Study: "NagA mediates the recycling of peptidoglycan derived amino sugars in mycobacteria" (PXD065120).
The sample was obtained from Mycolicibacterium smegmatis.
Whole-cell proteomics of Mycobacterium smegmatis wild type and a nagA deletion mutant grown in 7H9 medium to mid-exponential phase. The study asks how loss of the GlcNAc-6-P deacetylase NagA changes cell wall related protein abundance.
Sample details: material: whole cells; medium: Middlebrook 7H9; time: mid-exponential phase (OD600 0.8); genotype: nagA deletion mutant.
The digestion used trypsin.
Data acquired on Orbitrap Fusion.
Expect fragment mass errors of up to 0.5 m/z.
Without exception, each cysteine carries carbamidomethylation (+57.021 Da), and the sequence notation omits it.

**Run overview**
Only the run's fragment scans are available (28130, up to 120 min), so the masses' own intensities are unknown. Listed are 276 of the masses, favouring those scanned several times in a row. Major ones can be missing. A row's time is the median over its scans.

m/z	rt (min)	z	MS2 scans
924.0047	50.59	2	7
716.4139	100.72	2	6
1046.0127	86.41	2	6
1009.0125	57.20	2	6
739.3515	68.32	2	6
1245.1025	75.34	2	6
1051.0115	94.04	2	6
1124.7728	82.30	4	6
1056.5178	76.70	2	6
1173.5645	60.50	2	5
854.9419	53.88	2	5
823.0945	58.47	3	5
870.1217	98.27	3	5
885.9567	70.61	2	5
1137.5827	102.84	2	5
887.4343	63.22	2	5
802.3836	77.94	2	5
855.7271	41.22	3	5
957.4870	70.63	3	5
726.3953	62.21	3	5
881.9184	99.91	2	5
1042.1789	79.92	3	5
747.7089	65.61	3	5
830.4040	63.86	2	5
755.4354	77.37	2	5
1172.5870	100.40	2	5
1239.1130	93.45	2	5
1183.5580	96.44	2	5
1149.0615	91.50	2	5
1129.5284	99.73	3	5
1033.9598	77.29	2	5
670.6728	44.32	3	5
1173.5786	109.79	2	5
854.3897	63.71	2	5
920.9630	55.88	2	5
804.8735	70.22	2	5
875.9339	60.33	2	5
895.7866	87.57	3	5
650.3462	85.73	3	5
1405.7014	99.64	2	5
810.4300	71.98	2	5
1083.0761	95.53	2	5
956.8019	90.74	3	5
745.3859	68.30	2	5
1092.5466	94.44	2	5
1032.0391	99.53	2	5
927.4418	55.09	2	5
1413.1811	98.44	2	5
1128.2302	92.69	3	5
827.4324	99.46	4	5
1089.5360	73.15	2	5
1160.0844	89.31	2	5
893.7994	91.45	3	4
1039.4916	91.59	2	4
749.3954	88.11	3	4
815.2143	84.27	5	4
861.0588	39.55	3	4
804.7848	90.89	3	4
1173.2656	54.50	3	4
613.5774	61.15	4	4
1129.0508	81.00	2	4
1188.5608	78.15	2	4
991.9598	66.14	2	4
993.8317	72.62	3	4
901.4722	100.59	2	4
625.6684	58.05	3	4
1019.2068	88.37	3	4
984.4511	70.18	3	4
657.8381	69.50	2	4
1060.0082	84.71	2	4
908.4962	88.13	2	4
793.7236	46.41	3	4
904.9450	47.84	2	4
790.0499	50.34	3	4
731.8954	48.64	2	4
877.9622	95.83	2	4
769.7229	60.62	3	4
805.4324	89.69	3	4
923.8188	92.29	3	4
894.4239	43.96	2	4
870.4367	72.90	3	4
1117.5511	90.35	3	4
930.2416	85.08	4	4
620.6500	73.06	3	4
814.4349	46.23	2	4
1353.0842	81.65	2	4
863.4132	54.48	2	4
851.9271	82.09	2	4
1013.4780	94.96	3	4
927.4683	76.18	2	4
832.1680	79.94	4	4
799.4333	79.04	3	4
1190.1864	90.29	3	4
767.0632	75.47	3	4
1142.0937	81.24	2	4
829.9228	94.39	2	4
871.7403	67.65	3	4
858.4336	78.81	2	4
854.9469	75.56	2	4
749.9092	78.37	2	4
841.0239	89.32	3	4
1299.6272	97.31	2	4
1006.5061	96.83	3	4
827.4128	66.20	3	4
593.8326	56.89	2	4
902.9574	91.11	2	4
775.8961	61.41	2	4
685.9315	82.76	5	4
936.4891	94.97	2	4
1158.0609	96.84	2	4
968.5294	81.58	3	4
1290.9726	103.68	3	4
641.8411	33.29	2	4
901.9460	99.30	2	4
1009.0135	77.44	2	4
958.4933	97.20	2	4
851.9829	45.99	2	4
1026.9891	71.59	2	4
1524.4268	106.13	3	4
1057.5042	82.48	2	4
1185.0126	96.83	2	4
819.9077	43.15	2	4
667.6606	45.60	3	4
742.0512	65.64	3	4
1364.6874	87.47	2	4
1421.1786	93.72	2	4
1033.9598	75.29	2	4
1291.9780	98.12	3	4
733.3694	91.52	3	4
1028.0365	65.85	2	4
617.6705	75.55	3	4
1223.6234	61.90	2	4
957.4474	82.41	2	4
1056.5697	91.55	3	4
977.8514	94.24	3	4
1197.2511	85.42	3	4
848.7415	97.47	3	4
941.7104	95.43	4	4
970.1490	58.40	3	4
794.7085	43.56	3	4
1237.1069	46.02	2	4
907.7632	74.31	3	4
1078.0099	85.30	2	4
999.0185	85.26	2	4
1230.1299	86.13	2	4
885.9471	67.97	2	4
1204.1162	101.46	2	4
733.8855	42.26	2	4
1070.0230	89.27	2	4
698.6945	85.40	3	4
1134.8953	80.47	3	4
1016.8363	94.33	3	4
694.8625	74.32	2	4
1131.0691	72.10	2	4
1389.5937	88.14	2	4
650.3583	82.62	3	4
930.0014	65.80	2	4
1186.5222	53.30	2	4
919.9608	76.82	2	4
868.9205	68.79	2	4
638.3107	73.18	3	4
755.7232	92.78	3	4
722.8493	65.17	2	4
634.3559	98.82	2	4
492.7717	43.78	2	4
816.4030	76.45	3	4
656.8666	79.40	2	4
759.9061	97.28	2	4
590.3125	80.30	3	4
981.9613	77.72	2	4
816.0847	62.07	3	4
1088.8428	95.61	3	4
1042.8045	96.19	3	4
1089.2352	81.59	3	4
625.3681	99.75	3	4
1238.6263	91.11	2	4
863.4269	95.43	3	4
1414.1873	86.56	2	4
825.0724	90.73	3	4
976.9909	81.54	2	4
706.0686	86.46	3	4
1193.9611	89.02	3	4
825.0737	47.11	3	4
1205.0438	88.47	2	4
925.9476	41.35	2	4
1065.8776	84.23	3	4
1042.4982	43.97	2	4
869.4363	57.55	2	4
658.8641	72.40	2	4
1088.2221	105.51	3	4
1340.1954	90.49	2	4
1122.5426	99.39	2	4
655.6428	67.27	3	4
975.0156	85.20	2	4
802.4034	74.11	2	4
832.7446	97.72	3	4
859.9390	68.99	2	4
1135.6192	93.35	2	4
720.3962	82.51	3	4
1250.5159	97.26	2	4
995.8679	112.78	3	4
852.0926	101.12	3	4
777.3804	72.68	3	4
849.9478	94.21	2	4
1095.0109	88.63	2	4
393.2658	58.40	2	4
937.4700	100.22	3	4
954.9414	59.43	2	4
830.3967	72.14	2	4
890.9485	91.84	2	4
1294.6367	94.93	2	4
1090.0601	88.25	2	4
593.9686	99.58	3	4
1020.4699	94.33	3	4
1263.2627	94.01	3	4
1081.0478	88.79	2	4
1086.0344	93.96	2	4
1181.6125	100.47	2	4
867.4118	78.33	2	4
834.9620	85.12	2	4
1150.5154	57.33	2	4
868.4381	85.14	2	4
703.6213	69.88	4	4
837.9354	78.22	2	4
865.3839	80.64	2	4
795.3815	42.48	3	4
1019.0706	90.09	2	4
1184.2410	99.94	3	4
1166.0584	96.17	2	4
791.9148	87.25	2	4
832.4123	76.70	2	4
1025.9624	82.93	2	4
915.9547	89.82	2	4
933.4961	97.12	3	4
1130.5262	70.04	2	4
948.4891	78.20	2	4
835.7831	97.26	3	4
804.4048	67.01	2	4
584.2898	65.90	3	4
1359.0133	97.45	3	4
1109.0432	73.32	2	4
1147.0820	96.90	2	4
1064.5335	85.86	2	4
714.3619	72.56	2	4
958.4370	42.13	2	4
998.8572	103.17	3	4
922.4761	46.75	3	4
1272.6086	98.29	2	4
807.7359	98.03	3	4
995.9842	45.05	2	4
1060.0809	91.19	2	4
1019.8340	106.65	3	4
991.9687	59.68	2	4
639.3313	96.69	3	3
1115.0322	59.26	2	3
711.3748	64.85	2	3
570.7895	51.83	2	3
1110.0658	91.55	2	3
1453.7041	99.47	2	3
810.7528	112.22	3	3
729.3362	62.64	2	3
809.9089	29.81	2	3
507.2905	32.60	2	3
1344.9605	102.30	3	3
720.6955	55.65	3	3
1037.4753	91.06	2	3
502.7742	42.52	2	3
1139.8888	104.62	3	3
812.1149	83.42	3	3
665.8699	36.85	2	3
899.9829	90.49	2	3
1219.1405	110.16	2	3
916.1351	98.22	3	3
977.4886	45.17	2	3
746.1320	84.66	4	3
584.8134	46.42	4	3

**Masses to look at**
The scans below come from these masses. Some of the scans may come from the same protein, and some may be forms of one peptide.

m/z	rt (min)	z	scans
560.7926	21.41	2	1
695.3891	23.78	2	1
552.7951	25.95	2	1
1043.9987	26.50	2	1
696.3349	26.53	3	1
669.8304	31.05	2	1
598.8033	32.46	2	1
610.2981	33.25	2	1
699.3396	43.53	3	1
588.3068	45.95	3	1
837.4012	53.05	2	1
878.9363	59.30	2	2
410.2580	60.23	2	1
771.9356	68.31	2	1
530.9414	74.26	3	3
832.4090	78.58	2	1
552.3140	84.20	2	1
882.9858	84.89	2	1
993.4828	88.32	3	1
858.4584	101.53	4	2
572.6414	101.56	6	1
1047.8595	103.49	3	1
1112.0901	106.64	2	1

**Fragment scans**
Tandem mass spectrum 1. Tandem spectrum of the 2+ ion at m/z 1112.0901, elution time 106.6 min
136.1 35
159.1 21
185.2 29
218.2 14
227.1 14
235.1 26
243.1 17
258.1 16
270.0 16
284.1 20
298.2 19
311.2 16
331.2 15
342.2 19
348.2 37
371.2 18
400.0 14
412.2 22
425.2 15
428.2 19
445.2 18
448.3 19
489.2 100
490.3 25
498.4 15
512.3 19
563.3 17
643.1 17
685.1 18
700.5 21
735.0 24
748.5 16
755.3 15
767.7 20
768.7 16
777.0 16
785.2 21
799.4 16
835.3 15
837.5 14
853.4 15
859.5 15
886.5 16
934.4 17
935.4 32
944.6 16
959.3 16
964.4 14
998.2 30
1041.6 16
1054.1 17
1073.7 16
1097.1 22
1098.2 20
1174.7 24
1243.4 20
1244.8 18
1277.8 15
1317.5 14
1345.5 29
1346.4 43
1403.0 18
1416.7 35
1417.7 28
Fragment assignments: 348.2 [b3]; 136.1 [imm Y]; 185.2 [b2]; 1174.7 [y11]; 448.3 [y4]; 1073.7 [y10]; 944.6 [y9]; 853.4 [y16²⁺]; 218.2 [y2]
Leading candidate: IAYLGPEGTFTEAALLQMVAK, probability 90%

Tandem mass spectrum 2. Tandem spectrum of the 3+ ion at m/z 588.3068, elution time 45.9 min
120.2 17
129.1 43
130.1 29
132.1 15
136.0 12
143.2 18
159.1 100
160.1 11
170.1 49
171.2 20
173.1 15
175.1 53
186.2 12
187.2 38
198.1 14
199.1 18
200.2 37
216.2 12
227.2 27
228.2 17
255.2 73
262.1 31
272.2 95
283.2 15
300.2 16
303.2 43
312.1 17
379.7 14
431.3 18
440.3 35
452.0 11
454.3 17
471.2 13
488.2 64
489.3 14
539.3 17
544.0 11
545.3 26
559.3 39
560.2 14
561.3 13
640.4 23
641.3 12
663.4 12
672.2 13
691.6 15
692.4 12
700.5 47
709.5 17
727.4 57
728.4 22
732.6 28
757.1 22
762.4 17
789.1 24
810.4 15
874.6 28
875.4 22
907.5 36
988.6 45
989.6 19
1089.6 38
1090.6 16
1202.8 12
Fragment assignments: 159.1 [imm W]; 272.2 [a2]; 727.4 [y6]; 175.1 [y1]; 988.6 [y8]; 303.2 [y2]; 1089.6 [y9]; 440.3 [y3]; 732.6 [y13²⁺]; 874.6 [y7]; 545.3 [y9²⁺]; 789.1 [y14²⁺]; 640.4 [y5]; 728.4 [y6 iso1]; 989.6 [y8 iso1]; 539.3 [y4]; 120.2 [imm F]; 709.5 [y6-H2O]; 300.2 [b2]; 1090.6 [y9 iso1]; 1202.8 [y10]; 641.3 [y5 iso1]
Leading candidate: WLGGM[+15.9949]LTNFSTVHKR, probability 99%

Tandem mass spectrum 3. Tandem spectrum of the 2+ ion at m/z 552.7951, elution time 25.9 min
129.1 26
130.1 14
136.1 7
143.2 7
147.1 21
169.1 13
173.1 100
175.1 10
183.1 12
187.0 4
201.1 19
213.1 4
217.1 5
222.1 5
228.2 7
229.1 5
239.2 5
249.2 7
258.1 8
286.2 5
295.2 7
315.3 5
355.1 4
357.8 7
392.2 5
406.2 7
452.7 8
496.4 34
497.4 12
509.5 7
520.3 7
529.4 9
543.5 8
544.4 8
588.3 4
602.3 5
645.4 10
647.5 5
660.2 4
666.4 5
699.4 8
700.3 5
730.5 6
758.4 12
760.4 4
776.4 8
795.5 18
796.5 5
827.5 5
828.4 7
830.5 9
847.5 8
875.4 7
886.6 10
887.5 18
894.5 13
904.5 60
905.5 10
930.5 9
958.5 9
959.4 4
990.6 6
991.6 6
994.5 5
Fragment assignments: 173.1 [a2]; 904.5 [y8]; 129.1 [y1-H2O]; 147.1 [y1]; 201.1 [b2]; 887.5 [y8-NH3]; 183.1 [b2-H2O]; 886.6 [y8-H2O]; 905.5 [y8 iso1]; 958.5 [b9]; 930.5 [a9]; 830.5 [b8]; 847.5 [y7]; 699.4 [b7]; 258.1 [b3]; 406.2 [y3]; 315.3 [b4]; 700.3 [b7 iso1]; 959.4 [b9 iso1]
Leading candidate: SLGGIRDMQK, probability 99%

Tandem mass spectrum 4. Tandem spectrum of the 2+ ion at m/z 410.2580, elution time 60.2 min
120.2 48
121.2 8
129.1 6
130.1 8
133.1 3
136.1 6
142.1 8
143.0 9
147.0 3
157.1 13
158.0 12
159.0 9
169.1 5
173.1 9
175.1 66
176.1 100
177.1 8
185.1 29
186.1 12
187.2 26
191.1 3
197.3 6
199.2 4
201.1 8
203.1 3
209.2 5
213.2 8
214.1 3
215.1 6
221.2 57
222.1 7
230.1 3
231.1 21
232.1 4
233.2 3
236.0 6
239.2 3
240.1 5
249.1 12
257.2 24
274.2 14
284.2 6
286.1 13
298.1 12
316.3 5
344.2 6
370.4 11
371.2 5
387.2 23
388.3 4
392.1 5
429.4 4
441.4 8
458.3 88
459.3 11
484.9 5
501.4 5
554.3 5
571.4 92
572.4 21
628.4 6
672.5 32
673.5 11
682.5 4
Fragment assignments: 571.4 [y5]; 458.3 [y4]; 175.1 [y1]; 221.2 [a2]; 672.5 [y6]; 257.2 [y2-NH3]; 387.2 [y3]; 231.1 [b2-H2O]; 572.4 [y5 iso1]; 274.2 [y2]; 157.1 [y1-H2O]; 286.1 [y5²⁺]; 249.1 [b2]; 673.5 [y6 iso1]; 459.3 [y4 iso1]; 344.2 [b3-H2O]; 554.3 [y5-NH3]; 388.3 [y3 iso1]
Leading candidate: FTIALVR, probability 99%

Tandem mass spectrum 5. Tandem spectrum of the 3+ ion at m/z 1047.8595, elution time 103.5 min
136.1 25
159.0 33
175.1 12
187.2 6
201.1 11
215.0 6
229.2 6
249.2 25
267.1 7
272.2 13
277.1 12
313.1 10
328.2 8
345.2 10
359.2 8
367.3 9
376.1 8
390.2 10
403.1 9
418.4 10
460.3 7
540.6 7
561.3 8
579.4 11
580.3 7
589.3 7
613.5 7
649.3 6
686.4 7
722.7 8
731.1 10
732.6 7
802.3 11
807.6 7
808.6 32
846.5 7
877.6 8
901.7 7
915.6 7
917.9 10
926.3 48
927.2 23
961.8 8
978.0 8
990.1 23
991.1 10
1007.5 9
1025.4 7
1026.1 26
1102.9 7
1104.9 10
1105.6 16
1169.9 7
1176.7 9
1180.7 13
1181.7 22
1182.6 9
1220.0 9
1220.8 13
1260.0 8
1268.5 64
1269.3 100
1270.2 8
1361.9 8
Fragment assignments: 1269.3 [b24-H2O²⁺]; 1268.5 [y24²⁺]; 926.3 [y16²⁺]; 159.0 [imm W]; 249.2 [a2]; 136.1 [imm Y]; 990.1 [y18²⁺]; 1220.8 [b12]; 175.1 [y1]; 277.1 [b2]; 1104.9 [y21²⁺]; 345.2 [y3]; 403.1 [b4-H2O or b7²⁺]; 1220.0 [y23²⁺]; 961.8 [y17²⁺]; 328.2 [y3-NH3]; 877.6 [y15²⁺]; 1025.4 [y19²⁺]; 589.3 [b5-H2O]
Leading candidate: YLGSWPTESAAGAPPPRLDEATTWLEGLR, probability 90%

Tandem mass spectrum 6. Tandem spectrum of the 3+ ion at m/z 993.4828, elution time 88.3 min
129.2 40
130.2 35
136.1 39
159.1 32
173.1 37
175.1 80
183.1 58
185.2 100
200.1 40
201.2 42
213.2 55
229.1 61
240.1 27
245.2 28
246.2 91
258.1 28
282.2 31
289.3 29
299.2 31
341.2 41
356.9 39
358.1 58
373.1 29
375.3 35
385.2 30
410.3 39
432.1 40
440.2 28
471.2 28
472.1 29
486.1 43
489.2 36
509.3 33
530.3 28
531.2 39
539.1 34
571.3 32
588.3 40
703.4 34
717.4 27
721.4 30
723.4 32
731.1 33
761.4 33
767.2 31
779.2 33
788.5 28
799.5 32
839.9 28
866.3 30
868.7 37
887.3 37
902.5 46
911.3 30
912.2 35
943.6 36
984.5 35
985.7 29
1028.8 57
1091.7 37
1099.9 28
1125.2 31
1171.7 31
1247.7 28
Fragment assignments: 246.2 [y2]; 175.1 [y1]; 229.1 [b2]; 358.1 [b3]; 1028.8 [y21²⁺]; 201.2 [a2]; 588.3 [y6]; 432.1 [y4]; 887.3 [y18²⁺]; 489.2 [y5]; 943.6 [y19²⁺]; 703.4 [y7]; 799.5 [y25³⁺]; 911.3 [y9]; 472.1 [y5-NH3]; 245.2 [y5²⁺]; 471.2 [y5-H2O]
Leading candidate: LDEQPLAGVAVIVGDSETGTDAHDVGADAR, probability 99%

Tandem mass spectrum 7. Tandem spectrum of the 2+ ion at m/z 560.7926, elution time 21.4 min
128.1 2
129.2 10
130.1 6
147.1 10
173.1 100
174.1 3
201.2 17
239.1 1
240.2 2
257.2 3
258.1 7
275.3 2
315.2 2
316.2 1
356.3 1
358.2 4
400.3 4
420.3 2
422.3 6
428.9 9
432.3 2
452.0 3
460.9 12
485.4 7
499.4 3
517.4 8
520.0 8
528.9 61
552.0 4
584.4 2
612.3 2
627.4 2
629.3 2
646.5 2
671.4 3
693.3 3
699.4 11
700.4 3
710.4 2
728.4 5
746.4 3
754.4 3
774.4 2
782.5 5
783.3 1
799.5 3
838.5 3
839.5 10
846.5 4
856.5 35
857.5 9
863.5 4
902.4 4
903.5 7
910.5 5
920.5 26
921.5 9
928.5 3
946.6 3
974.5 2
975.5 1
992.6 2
Against scan 3, this peptide measures about 15.99 Da heavier. Shared peaks include that scan's b2, b4, b7 and y1. Moved by the same mass: scan 3's b9 to 974.5, y3 to 422.3, y7 to 863.5, y8 to 920.5.
Fragment assignments: 173.1 [a2]; 920.5 [y8]; 201.2 [b2]; 460.9 [y8²⁺]; 699.4 [b7]; 129.2 [y1-H2O]; 147.1 [y1]; 921.5 [y8 iso1]; 517.4 [y9²⁺]; 903.5 [y8-NH3]; 422.3 [y3]; 552.0 [precursor-H2O²⁺]; 902.4 [y8-H2O]; 863.5 [y7]; 400.3 [a5]; 700.4 [b7 iso1]; 257.2 [y2-H2O]; 946.6 [a9]; 693.3 [y5]; 974.5 [b9]; 240.2 [b3-H2O]; 315.2 [b4]; 584.4 [b6]; 975.5 [b9 iso1]
Leading candidate: SLGGIRDM[+15.9949]QK, probability 99%

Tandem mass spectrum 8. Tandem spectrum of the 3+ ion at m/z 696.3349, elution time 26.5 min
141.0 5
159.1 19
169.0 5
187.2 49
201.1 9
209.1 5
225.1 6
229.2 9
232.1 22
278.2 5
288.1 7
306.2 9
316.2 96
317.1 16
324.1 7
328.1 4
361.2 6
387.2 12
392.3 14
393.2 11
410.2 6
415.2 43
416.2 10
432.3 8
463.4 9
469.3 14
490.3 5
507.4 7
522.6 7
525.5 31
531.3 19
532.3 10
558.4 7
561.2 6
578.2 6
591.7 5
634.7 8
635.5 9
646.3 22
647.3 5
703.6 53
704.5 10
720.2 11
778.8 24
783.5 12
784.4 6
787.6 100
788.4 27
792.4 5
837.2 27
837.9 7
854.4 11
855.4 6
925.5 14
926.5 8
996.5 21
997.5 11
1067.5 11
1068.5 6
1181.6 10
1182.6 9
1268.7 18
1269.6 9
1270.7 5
Fragment assignments: 787.6 [y16²⁺]; 316.2 [b3]; 703.6 [y14²⁺]; 187.2 [b2]; 415.2 [b4]; 525.5 [y16³⁺ or y11-H2O²⁺]; 837.2 [y17²⁺]; 646.3 [y6]; 232.1 [y2]; 996.5 [y10]; 159.1 [a2 or b3²⁺]; 531.3 [y5]; 1268.7 [y13]; 392.3 [y7²⁺]; 469.3 [y14³⁺]; 925.5 [y9]; 783.5 [y7]; 997.5 [y10 iso1]; 854.4 [y8]; 1067.5 [y11]; 1181.6 [y12]; 416.2 [b4 iso1]; 463.4 [y9²⁺ or y14-H2O³⁺]; 1182.6 [y12 iso1]; 1269.6 [y13 iso1]; 306.2 [b6²⁺]; 926.5 [y9 iso1]; 432.3 [y4]; 558.4 [y17³⁺]; 288.1 [a3]; 1068.5 [y11 iso1]; 410.2 [b8²⁺]; 784.4 [y7 iso1]; 361.2 [y3]; 855.4 [y8 iso1]; 169.0 [b2-H2O]; 647.3 [y6 iso1]
Leading candidate: DAEVVPAHSNAAAAHDVAEGR, probability 99%

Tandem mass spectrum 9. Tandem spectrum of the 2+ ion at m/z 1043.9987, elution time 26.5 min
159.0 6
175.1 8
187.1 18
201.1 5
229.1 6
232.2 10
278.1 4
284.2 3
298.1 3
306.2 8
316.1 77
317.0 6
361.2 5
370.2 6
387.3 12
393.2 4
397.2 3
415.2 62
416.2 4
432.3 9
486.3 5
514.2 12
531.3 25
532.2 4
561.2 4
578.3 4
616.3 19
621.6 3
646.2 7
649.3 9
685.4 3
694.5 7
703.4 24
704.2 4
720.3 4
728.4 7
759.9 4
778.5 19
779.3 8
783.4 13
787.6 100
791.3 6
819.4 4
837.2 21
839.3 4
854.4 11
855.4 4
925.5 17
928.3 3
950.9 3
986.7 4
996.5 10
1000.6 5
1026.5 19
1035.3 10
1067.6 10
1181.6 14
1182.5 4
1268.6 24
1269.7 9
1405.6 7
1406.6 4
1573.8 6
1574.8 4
Same neutral mass as scan 8, in a different charge state and at about the same time. The peaks in common include scan 8's y9, y10, y11, y12, y13, y14²⁺, y16²⁺ and y17²⁺.
Fragment assignments: 787.6 [y16²⁺]; 316.1 [b3]; 415.2 [b4]; 531.3 [y5]; 703.4 [y14²⁺]; 1268.6 [y13]; 837.2 [y17²⁺]; 778.5 [y16-H2O²⁺]; 187.1 [b2]; 925.5 [y9]; 1181.6 [y12]; 783.4 [y7]; 514.2 [b5]; 387.3 [a4]; 854.4 [y8]; 996.5 [y10]; 232.2 [y2]; 1035.3 [precursor-H2O²⁺]; 1067.6 [y11]; 432.3 [y4]; 1269.7 [y13 iso1]; 175.1 [y1]; 646.2 [y6]; 1405.6 [y14]; 159.0 [a2]; 1573.8 [y16]; 361.2 [y3]; 486.3 [a5]; 819.4 [b8]; 416.2 [b4 iso1]; 1182.5 [y12 iso1]; 1574.8 [y16 iso1]; 532.2 [y5 iso1]; 986.7 [y20²⁺]; 855.4 [y8 iso1]; 1406.6 [y14 iso1]; 397.2 [b4-H2O]; 298.1 [b3-H2O]
Leading candidate: DAEVVPAHSNAAAAHDVAEGR, probability 99%

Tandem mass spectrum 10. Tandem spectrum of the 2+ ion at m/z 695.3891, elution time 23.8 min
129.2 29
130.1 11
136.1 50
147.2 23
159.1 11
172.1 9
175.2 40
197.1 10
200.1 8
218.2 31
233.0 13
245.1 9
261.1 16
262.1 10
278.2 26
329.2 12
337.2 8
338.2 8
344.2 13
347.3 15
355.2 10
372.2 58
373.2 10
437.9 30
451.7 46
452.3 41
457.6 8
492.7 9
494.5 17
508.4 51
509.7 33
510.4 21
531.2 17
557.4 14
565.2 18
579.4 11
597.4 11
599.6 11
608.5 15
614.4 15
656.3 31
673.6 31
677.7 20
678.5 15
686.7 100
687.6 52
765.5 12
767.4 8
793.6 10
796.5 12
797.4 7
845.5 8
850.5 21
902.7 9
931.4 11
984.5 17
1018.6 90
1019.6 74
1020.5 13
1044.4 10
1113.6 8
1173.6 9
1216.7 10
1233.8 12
Fragment assignments: 686.7 [precursor-H2O²⁺]; 1018.6 [y10]; 1019.6 [y10 iso1]; 372.2 [b4]; 508.4 [b11²⁺]; 451.7 [b10²⁺]; 175.2 [y1]; 509.7 [y10²⁺]; 850.5 [y8]; 608.5 [b13²⁺ or y5-NH3]; 344.2 [a4]; 765.5 [b9]; 159.1 [b2]; 597.4 [b7]; 793.6 [y7]; 373.2 [b4 iso1]; 355.2 [b4-NH3]; 902.7 [b10]; 245.1 [y2-NH3]
Leading candidate: GTGRPAGPAHLISR, probability 99%

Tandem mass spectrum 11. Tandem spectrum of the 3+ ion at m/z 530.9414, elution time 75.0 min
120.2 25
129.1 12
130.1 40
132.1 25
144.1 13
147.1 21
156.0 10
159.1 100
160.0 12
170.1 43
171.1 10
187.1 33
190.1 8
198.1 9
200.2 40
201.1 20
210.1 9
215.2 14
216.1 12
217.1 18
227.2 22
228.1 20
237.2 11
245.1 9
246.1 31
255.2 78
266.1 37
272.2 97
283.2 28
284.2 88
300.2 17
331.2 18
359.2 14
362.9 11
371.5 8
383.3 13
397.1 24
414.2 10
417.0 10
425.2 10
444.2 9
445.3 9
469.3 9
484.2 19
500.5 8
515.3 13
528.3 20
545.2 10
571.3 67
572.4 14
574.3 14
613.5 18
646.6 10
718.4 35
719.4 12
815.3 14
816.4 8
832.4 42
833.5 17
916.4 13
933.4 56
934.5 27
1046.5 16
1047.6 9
Fragment assignments: 159.1 [imm W]; 272.2 [a2]; 284.2 [y2]; 571.3 [y5]; 933.4 [y8]; 832.4 [y7]; 266.1 [y2-H2O]; 718.4 [y6]; 934.5 [y8 iso1]; 147.1 [y1]; 484.2 [y4]; 300.2 [b2]; 833.5 [y7 iso1]; 1046.5 [y9]; 572.4 [y5 iso1]; 383.3 [y3]; 916.4 [y8-NH3]; 719.4 [y6 iso1]; 129.1 [y1-H2O]; 417.0 [y7²⁺]; 545.2 [b5]; 646.6 [y12²⁺]; 414.2 [b4]; 469.3 [y13³⁺]; 1047.6 [y9 iso1]
Leading candidate: WLGGMLTNFSTVHK, probability 99%

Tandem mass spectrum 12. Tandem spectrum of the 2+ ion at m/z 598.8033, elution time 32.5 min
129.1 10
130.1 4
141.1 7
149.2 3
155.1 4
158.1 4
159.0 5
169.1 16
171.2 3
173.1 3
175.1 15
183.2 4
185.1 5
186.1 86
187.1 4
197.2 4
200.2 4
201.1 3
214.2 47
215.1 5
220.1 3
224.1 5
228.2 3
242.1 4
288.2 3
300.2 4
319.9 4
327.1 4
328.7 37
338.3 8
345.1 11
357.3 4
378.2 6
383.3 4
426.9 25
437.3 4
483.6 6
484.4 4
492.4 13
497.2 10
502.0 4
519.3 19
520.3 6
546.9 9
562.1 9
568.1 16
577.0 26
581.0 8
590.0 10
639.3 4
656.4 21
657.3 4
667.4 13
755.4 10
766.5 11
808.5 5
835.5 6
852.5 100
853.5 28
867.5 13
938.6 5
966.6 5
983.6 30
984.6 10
Fragment assignments: 852.5 [y7]; 186.1 [a2]; 214.2 [b2]; 328.7 [y5²⁺]; 983.6 [y8]; 853.5 [y7 iso1]; 426.9 [y7²⁺]; 656.4 [y5]; 519.3 [y4]; 175.1 [y1]; 492.4 [y8²⁺]; 345.1 [b3]; 984.6 [y8 iso1]; 590.0 [precursor-H2O²⁺]; 755.4 [y6]; 520.3 [y4 iso1]; 378.2 [y6²⁺]; 835.5 [y7-NH3]; 808.5 [a8]; 966.6 [y8-NH3]; 327.1 [b3-H2O]; 657.3 [y5 iso1]; 197.2 [b2-NH3]; 158.1 [y1-NH3]; 639.3 [y5-NH3]
Leading candidate: NVMPVHGTWR, probability 99%

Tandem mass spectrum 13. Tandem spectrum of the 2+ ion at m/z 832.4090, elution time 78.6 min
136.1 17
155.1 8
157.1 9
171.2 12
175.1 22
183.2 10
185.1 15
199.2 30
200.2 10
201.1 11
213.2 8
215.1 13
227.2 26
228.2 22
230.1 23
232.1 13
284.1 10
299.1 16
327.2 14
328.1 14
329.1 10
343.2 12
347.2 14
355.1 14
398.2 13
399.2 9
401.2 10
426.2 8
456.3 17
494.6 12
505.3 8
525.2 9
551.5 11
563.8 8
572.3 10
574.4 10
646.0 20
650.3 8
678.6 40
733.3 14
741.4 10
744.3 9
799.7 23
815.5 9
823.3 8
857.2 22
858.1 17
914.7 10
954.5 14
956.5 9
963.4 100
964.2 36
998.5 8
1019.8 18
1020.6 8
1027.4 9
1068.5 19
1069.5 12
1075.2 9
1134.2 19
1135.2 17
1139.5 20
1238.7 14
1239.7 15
Fragment assignments: 175.1 [y1]; 646.0 [y6]; 1139.5 [y11]; 1068.5 [y10]; 299.1 [a4]; 733.3 [y7]; 327.2 [b4]; 1238.7 [y12]; 347.2 [y3]; 232.1 [y2]; 215.1 [y2-NH3]; 398.2 [a5]; 1069.5 [y10 iso1]; 525.2 [b6]; 157.1 [y1-H2O]; 426.2 [b5]; 823.3 [precursor-H2O²⁺]
Leading candidate: AGVVVVAGMFSPSDDGR, probability 99%

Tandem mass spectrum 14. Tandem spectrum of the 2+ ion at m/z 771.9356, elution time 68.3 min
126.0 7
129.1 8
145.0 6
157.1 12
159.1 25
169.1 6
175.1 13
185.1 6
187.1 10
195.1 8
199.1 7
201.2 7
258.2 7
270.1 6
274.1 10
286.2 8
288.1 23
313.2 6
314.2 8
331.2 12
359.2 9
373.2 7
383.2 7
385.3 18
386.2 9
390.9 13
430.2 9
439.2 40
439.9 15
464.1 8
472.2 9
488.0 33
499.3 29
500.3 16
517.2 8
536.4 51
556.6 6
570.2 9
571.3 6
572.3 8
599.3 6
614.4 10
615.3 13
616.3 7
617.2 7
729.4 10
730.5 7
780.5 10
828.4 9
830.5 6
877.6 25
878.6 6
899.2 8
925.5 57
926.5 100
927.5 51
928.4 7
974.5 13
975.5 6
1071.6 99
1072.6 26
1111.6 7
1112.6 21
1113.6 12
Fragment assignments: 1071.6 [y11]; 536.4 [y11²⁺]; 439.2 [y9²⁺]; 488.0 [y10²⁺]; 499.3 [y5]; 1072.6 [y11 iso1]; 159.1 [b2]; 877.6 [y9]; 288.1 [b3 or y2]; 385.3 [y4-NH3]; 974.5 [y10]; 390.9 [y8²⁺]; 175.1 [y1]; 157.1 [y1-H2O]; 780.5 [y8]; 570.2 [y6]; 472.2 [b5]; 572.3 [y12²⁺]; 383.2 [b4-H2O]; 373.2 [a4]; 878.6 [y9 iso1]; 975.5 [y10 iso1]
Leading candidate: SAELAPPPPLAPGGLR, probability 98%

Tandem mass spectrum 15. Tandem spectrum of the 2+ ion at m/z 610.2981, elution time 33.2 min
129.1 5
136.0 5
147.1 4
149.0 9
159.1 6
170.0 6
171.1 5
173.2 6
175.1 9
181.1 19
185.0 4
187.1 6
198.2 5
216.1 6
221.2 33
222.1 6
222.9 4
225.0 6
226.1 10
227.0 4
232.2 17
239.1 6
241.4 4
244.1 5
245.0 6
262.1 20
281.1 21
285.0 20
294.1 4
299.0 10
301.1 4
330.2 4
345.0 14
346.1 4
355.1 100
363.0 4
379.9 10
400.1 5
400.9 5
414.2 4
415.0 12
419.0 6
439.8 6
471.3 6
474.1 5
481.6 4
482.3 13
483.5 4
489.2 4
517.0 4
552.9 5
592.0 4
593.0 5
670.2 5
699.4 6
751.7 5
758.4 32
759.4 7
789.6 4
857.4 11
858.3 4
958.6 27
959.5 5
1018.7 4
Fragment assignments: 758.4 [y6]; 958.6 [y8]; 262.1 [b2]; 232.2 [y2]; 345.0 [b3-H2O]; 482.3 [y4]; 857.4 [y7]; 379.9 [y6²⁺]; 175.1 [y1]; 759.4 [y6 iso1]; 245.0 [b2-NH3]; 959.5 [y8 iso1]; 244.1 [b2-H2O]; 483.5 [y4 iso1]
Leading candidate: NM[+15.9949]TVFEHLGR, probability 99%

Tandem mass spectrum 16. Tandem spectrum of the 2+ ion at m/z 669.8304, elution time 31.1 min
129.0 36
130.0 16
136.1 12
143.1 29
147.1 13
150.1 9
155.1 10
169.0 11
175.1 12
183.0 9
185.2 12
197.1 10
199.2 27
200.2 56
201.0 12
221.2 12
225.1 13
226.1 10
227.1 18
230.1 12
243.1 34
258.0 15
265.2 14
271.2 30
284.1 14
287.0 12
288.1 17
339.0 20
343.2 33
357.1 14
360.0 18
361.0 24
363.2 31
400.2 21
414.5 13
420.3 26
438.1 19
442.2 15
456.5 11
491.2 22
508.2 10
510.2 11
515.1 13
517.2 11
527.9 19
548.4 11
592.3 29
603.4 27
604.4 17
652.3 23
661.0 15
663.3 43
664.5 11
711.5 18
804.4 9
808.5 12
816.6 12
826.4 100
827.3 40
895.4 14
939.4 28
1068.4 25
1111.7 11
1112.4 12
Fragment assignments: 826.4 [y8]; 200.2 [b3]; 663.3 [y7]; 827.3 [y8 iso1]; 129.0 [y1-H2O]; 243.1 [a4]; 363.2 [y3]; 271.2 [b4]; 143.1 [b2]; 592.3 [y6]; 939.4 [y9]; 420.3 [y4]; 1068.4 [y10]; 491.2 [y5]; 400.2 [b5]; 661.0 [precursor-H2O²⁺]; 147.1 [y1]; 136.1 [imm Y]
Leading candidate: AAGAEIYATAGSEK, probability 99%

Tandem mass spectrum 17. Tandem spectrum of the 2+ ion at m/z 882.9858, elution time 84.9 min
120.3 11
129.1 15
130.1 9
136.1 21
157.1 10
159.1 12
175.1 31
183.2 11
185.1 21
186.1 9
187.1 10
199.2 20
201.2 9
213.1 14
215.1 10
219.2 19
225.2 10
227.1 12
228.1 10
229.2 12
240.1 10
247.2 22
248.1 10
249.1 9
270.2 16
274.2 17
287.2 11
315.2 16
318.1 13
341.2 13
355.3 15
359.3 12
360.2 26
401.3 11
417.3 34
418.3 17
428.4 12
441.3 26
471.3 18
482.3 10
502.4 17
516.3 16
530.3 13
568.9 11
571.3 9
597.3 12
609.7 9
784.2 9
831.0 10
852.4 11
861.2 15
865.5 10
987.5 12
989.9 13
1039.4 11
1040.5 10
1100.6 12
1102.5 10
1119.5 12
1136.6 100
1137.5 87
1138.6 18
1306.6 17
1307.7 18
Fragment assignments: 1136.6 [y12]; 1137.5 [y12 iso1]; 175.1 [y1]; 441.3 [b4-H2O or y9²⁺]; 360.2 [b3]; 247.2 [b2]; 219.2 [a2]; 1306.6 [y14]; 516.3 [b5]; 229.2 [b2-H2O]; 1119.5 [y12-NH3]; 1039.4 [y11]; 568.9 [y12²⁺]; 157.1 [y1-H2O]
Leading candidate: FVLVGLPGTPPPATGADR, probability 99%

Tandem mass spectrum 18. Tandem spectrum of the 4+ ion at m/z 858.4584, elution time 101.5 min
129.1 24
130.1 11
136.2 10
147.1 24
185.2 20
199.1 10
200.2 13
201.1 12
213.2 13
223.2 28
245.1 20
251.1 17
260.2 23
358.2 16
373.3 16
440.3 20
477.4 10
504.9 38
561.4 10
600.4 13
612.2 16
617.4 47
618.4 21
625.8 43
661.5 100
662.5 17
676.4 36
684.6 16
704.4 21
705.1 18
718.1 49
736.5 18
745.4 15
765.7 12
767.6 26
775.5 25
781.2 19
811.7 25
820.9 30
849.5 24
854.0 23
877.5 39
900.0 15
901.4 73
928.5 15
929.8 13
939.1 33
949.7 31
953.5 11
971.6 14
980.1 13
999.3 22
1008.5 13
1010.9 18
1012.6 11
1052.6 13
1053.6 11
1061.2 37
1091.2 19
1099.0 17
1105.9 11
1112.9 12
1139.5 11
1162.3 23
Fragment assignments: 661.5 [b11²⁺]; 901.4 [b24³⁺]; 718.1 [b12²⁺]; 617.4 [y5]; 625.8 [b10²⁺]; 877.5 [b23³⁺]; 504.9 [b8²⁺]; 1061.2 [y28³⁺]; 939.1 [b25³⁺]; 949.7 [y17²⁺]; 820.9 [b21³⁺]; 223.2 [a2]; 767.6 [b13²⁺]; 129.1 [y1-H2O]; 147.1 [y1]; 849.5 [y15²⁺]; 1162.3 [b20²⁺]; 854.0 [precursor-H2O⁴⁺]; 260.2 [y2]; 999.3 [y18²⁺]; 618.4 [y5 iso1]; 704.4 [y19³⁺]; 440.3 [b7²⁺]; 781.2 [y14²⁺]; 1091.2 [y20²⁺]; 251.1 [b2]; 373.3 [y3]; 900.0 [y16²⁺]; 745.4 [y13²⁺]; 971.6 [y9 or b17²⁺]; 1008.5 [b8]; 600.4 [y5-NH3 or y16³⁺]
Leading candidate: HIEDRLDEIEALVVTHAHEDHIGAIPFLLK, probability 99%

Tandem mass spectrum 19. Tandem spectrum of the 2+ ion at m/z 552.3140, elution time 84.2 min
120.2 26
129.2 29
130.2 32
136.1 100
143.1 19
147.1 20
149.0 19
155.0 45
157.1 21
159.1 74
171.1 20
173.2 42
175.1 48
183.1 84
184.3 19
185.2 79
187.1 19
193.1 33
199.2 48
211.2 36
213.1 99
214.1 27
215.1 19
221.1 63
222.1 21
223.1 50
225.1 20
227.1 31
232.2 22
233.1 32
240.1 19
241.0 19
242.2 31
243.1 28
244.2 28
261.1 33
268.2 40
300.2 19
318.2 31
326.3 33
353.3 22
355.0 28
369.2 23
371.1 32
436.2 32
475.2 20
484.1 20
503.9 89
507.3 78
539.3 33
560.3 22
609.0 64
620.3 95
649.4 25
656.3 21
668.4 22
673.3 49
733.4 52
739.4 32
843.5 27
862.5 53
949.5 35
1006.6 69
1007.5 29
Fragment assignments: 620.3 [y6]; 507.3 [y5]; 862.5 [y8]; 733.4 [y7]; 175.1 [y1]; 371.1 [b4]; 436.2 [y4]; 242.2 [b3]; 129.2 [b2]; 120.2 [imm F]; 353.3 [b4-H2O]; 668.4 [b7]; 232.2 [y2]; 157.1 [y1-H2O]; 225.1 [b3-NH3]
Leading candidate: AGLELLAFGGR, probability 99%

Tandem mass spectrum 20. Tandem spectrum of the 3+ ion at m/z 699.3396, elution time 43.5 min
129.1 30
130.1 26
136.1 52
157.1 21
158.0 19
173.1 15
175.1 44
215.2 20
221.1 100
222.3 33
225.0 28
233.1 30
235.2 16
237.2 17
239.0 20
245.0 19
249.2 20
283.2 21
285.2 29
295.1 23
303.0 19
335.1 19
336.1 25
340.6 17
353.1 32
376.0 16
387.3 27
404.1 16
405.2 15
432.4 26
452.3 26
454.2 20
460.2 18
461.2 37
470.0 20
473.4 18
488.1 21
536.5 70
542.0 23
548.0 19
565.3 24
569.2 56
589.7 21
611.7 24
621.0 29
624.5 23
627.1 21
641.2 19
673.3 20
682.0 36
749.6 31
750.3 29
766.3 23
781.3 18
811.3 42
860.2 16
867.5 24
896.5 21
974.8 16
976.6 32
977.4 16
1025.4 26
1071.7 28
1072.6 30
Fragment assignments: 536.5 [y9²⁺]; 569.2 [y5]; 136.1 [imm Y]; 175.1 [y1]; 811.3 [y7]; 353.1 [b3]; 285.2 [y5²⁺]; 1071.7 [y9]; 432.4 [y4]; 452.3 [b4]; 1025.4 [b9]; 336.1 [b3-NH3]; 565.3 [b5]; 867.5 [b15-H2O²⁺]; 766.3 [y13²⁺]; 896.5 [b8]; 283.2 [b5²⁺]; 157.1 [y1-H2O]; 335.1 [b3-H2O]; 781.3 [b7]; 173.1 [y3²⁺]
Leading candidate: SQHVLDTDEPYLEHSGLR, probability 99%

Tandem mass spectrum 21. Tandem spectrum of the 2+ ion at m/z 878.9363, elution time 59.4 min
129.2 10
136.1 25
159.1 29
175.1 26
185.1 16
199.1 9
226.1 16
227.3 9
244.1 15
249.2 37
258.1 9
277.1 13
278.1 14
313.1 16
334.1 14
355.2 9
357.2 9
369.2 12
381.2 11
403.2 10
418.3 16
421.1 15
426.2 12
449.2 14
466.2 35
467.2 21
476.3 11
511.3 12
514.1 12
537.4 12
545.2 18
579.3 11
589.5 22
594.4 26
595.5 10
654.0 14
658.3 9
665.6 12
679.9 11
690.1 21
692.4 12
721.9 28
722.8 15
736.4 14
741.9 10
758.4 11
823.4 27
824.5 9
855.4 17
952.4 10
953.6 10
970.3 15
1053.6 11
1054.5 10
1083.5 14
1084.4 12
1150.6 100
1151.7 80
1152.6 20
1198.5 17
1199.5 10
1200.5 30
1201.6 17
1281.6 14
Fragment assignments: 1150.6 [y12]; 1151.7 [y12 iso1]; 249.2 [a2]; 466.2 [y4]; 159.1 [imm W]; 823.4 [y9]; 175.1 [y1]; 594.4 [y6]; 421.1 [b4]; 334.1 [b3]; 736.4 [y8]; 277.1 [b2]; 369.2 [y3]; 537.4 [y5]; 1053.6 [y11]; 579.3 [a5]; 595.5 [y6 iso1]; 403.2 [b4-H2O]; 952.4 [y10]; 824.5 [y9 iso1]
Leading candidate: YLGSWPTESAAGAPPPR, probability 99%

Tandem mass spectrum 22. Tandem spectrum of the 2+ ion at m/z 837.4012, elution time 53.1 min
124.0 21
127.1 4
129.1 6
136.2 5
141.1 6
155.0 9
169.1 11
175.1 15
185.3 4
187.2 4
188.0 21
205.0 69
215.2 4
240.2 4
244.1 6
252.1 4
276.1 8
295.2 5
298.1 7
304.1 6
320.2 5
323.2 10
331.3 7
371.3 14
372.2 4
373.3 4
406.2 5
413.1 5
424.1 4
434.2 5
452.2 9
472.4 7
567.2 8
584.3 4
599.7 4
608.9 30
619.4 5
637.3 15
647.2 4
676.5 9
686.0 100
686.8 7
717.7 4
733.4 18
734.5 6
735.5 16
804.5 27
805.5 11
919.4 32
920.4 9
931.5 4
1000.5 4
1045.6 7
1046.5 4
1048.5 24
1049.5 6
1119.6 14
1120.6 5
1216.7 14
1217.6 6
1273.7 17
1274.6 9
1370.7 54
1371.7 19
Fragment assignments: 686.0 [y14²⁺]; 205.0 [b2]; 1370.7 [y14]; 919.4 [y9]; 608.9 [y12²⁺]; 804.5 [y8]; 1048.5 [y10]; 188.0 [b2-NH3]; 1371.7 [y14 iso1]; 733.4 [y7]; 1273.7 [y13]; 735.5 [y15²⁺]; 637.3 [y13²⁺]; 175.1 [y1]; 1216.7 [y12]; 1119.6 [y11]; 371.3 [y3]; 805.5 [y8 iso1]; 920.4 [y9 iso1]; 1274.6 [y13 iso1]; 676.5 [y6]; 276.1 [a3]; 472.4 [y4]; 304.1 [b3]; 1049.5 [y10 iso1]; 734.5 [y7 iso1]; 1217.6 [y12 iso1]; 619.4 [y5]; 1120.6 [y11 iso1]; 372.2 [y3 iso1]; 187.2 [b2-H2O]
Leading candidate: GM[+15.9949]VPGPAEDAGGFTPVR, probability 99%

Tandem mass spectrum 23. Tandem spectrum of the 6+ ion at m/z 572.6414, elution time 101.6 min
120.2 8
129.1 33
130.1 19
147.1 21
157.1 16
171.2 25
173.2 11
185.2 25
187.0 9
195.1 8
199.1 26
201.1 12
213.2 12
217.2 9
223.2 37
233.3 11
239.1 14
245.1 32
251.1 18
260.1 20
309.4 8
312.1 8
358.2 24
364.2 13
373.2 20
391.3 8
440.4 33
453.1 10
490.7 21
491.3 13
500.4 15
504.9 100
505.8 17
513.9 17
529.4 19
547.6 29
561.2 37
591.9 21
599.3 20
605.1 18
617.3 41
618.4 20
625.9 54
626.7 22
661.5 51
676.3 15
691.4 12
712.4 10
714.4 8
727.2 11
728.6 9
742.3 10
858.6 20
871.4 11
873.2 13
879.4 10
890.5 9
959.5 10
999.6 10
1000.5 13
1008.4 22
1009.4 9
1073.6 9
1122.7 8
The same neutral mass as scan 18, in a different charge state and at about the same time. Recurring here: scan 18's b8, b8²⁺, b10²⁺, b11²⁺, y1, y2, y3 and y5.
Fragment assignments: 504.9 [b8²⁺]; 625.9 [b10²⁺]; 661.5 [b11²⁺]; 617.3 [y5]; 561.2 [b9²⁺]; 223.2 [a2]; 440.4 [b7²⁺]; 129.1 [y1-H2O]; 1008.4 [b8]; 147.1 [y1]; 373.2 [y3]; 260.1 [y2]; 618.4 [y5 iso1]; 858.6 [y8 or b15-H2O²⁺]; 251.1 [b2]; 712.4 [y6-H2O]; 879.4 [b7]; 187.0 [y3²⁺]; 1009.4 [b8 iso1]; 309.4 [y5²⁺]
Leading candidate: HIEDRLDEIEALVVTHAHEDHIGAIPFLLK, probability 90%

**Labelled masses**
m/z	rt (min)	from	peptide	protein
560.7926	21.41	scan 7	SLGGIRDM[+15.9949]QK	rpsB
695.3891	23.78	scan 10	GTGRPAGPAHLISR	rnj
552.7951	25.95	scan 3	SLGGIRDMQK	rpsB
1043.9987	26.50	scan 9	DAEVVPAHSNAAAAHDVAEGR	pheA
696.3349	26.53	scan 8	DAEVVPAHSNAAAAHDVAEGR	pheA
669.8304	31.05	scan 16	AAGAEIYATAGSEK	pks5
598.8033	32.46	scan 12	NVMPVHGTWR	rnj
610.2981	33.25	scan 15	NM[+15.9949]TVFEHLGR	rnj
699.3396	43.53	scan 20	SQHVLDTDEPYLEHSGLR	pks5
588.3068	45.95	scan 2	WLGGM[+15.9949]LTNFSTVHKR	rpsB
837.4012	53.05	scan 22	GM[+15.9949]VPGPAEDAGGFTPVR	pheA
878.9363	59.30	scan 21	YLGSWPTESAAGAPPPR	pheA
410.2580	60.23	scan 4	FTIALVR	rnj
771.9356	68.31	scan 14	SAELAPPPPLAPGGLR	rnj
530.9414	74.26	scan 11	WLGGMLTNFSTVHK	rpsB
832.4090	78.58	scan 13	AGVVVVAGMFSPSDDGR	Hydrolase, carbon-nitrogen family protein (A0QQY9)
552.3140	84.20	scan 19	AGLELLAFGGR	pks5
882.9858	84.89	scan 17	FVLVGLPGTPPPATGADR	pheA
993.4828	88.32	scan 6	LDEQPLAGVAVIVGDSETGTDAHDVGADAR	pks5
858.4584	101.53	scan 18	HIEDRLDEIEALVVTHAHEDHIGAIPFLLK	rnj
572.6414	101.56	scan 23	HIEDRLDEIEALVVTHAHEDHIGAIPFLLK	rnj
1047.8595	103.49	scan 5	YLGSWPTESAAGAPPPRLDEATTWLEGLR	pheA
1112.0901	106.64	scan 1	IAYLGPEGTFTEAALLQMVAK	pheA

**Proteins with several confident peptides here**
- Scans 1, 5, 8, 9, 17, 21 and 22: 6 peptides of Prephenate dehydratase (pheA, A0R643). These scans cover residues 4-41, 132-152, 185-202 and 276-304 of its 310 residues.
- Scans 2, 3, 7 and 11: 3 peptides of Small ribosomal subunit protein uS2 (rpsB, A0QVB8). These scans cover residues 96-110 and 147-156 of its 277 residues.
- Scans 4, 10, 12, 14, 15, 18 and 23: 6 peptides of Ribonuclease J (rnj, A0QVT2). These scans cover residues 2-17, 30-39, 66-95, 107-113, 392-401 and 482-495 of its 558 residues.
- Scans 6, 16, 19 and 20: 4 peptides of Mycocerosic acid synthase-like polyketide synthase (pks5, A0R1E8). These scans cover residues 1266-1295, 1328-1345, 1581-1594 and 1642-1652 of its 2111 residues.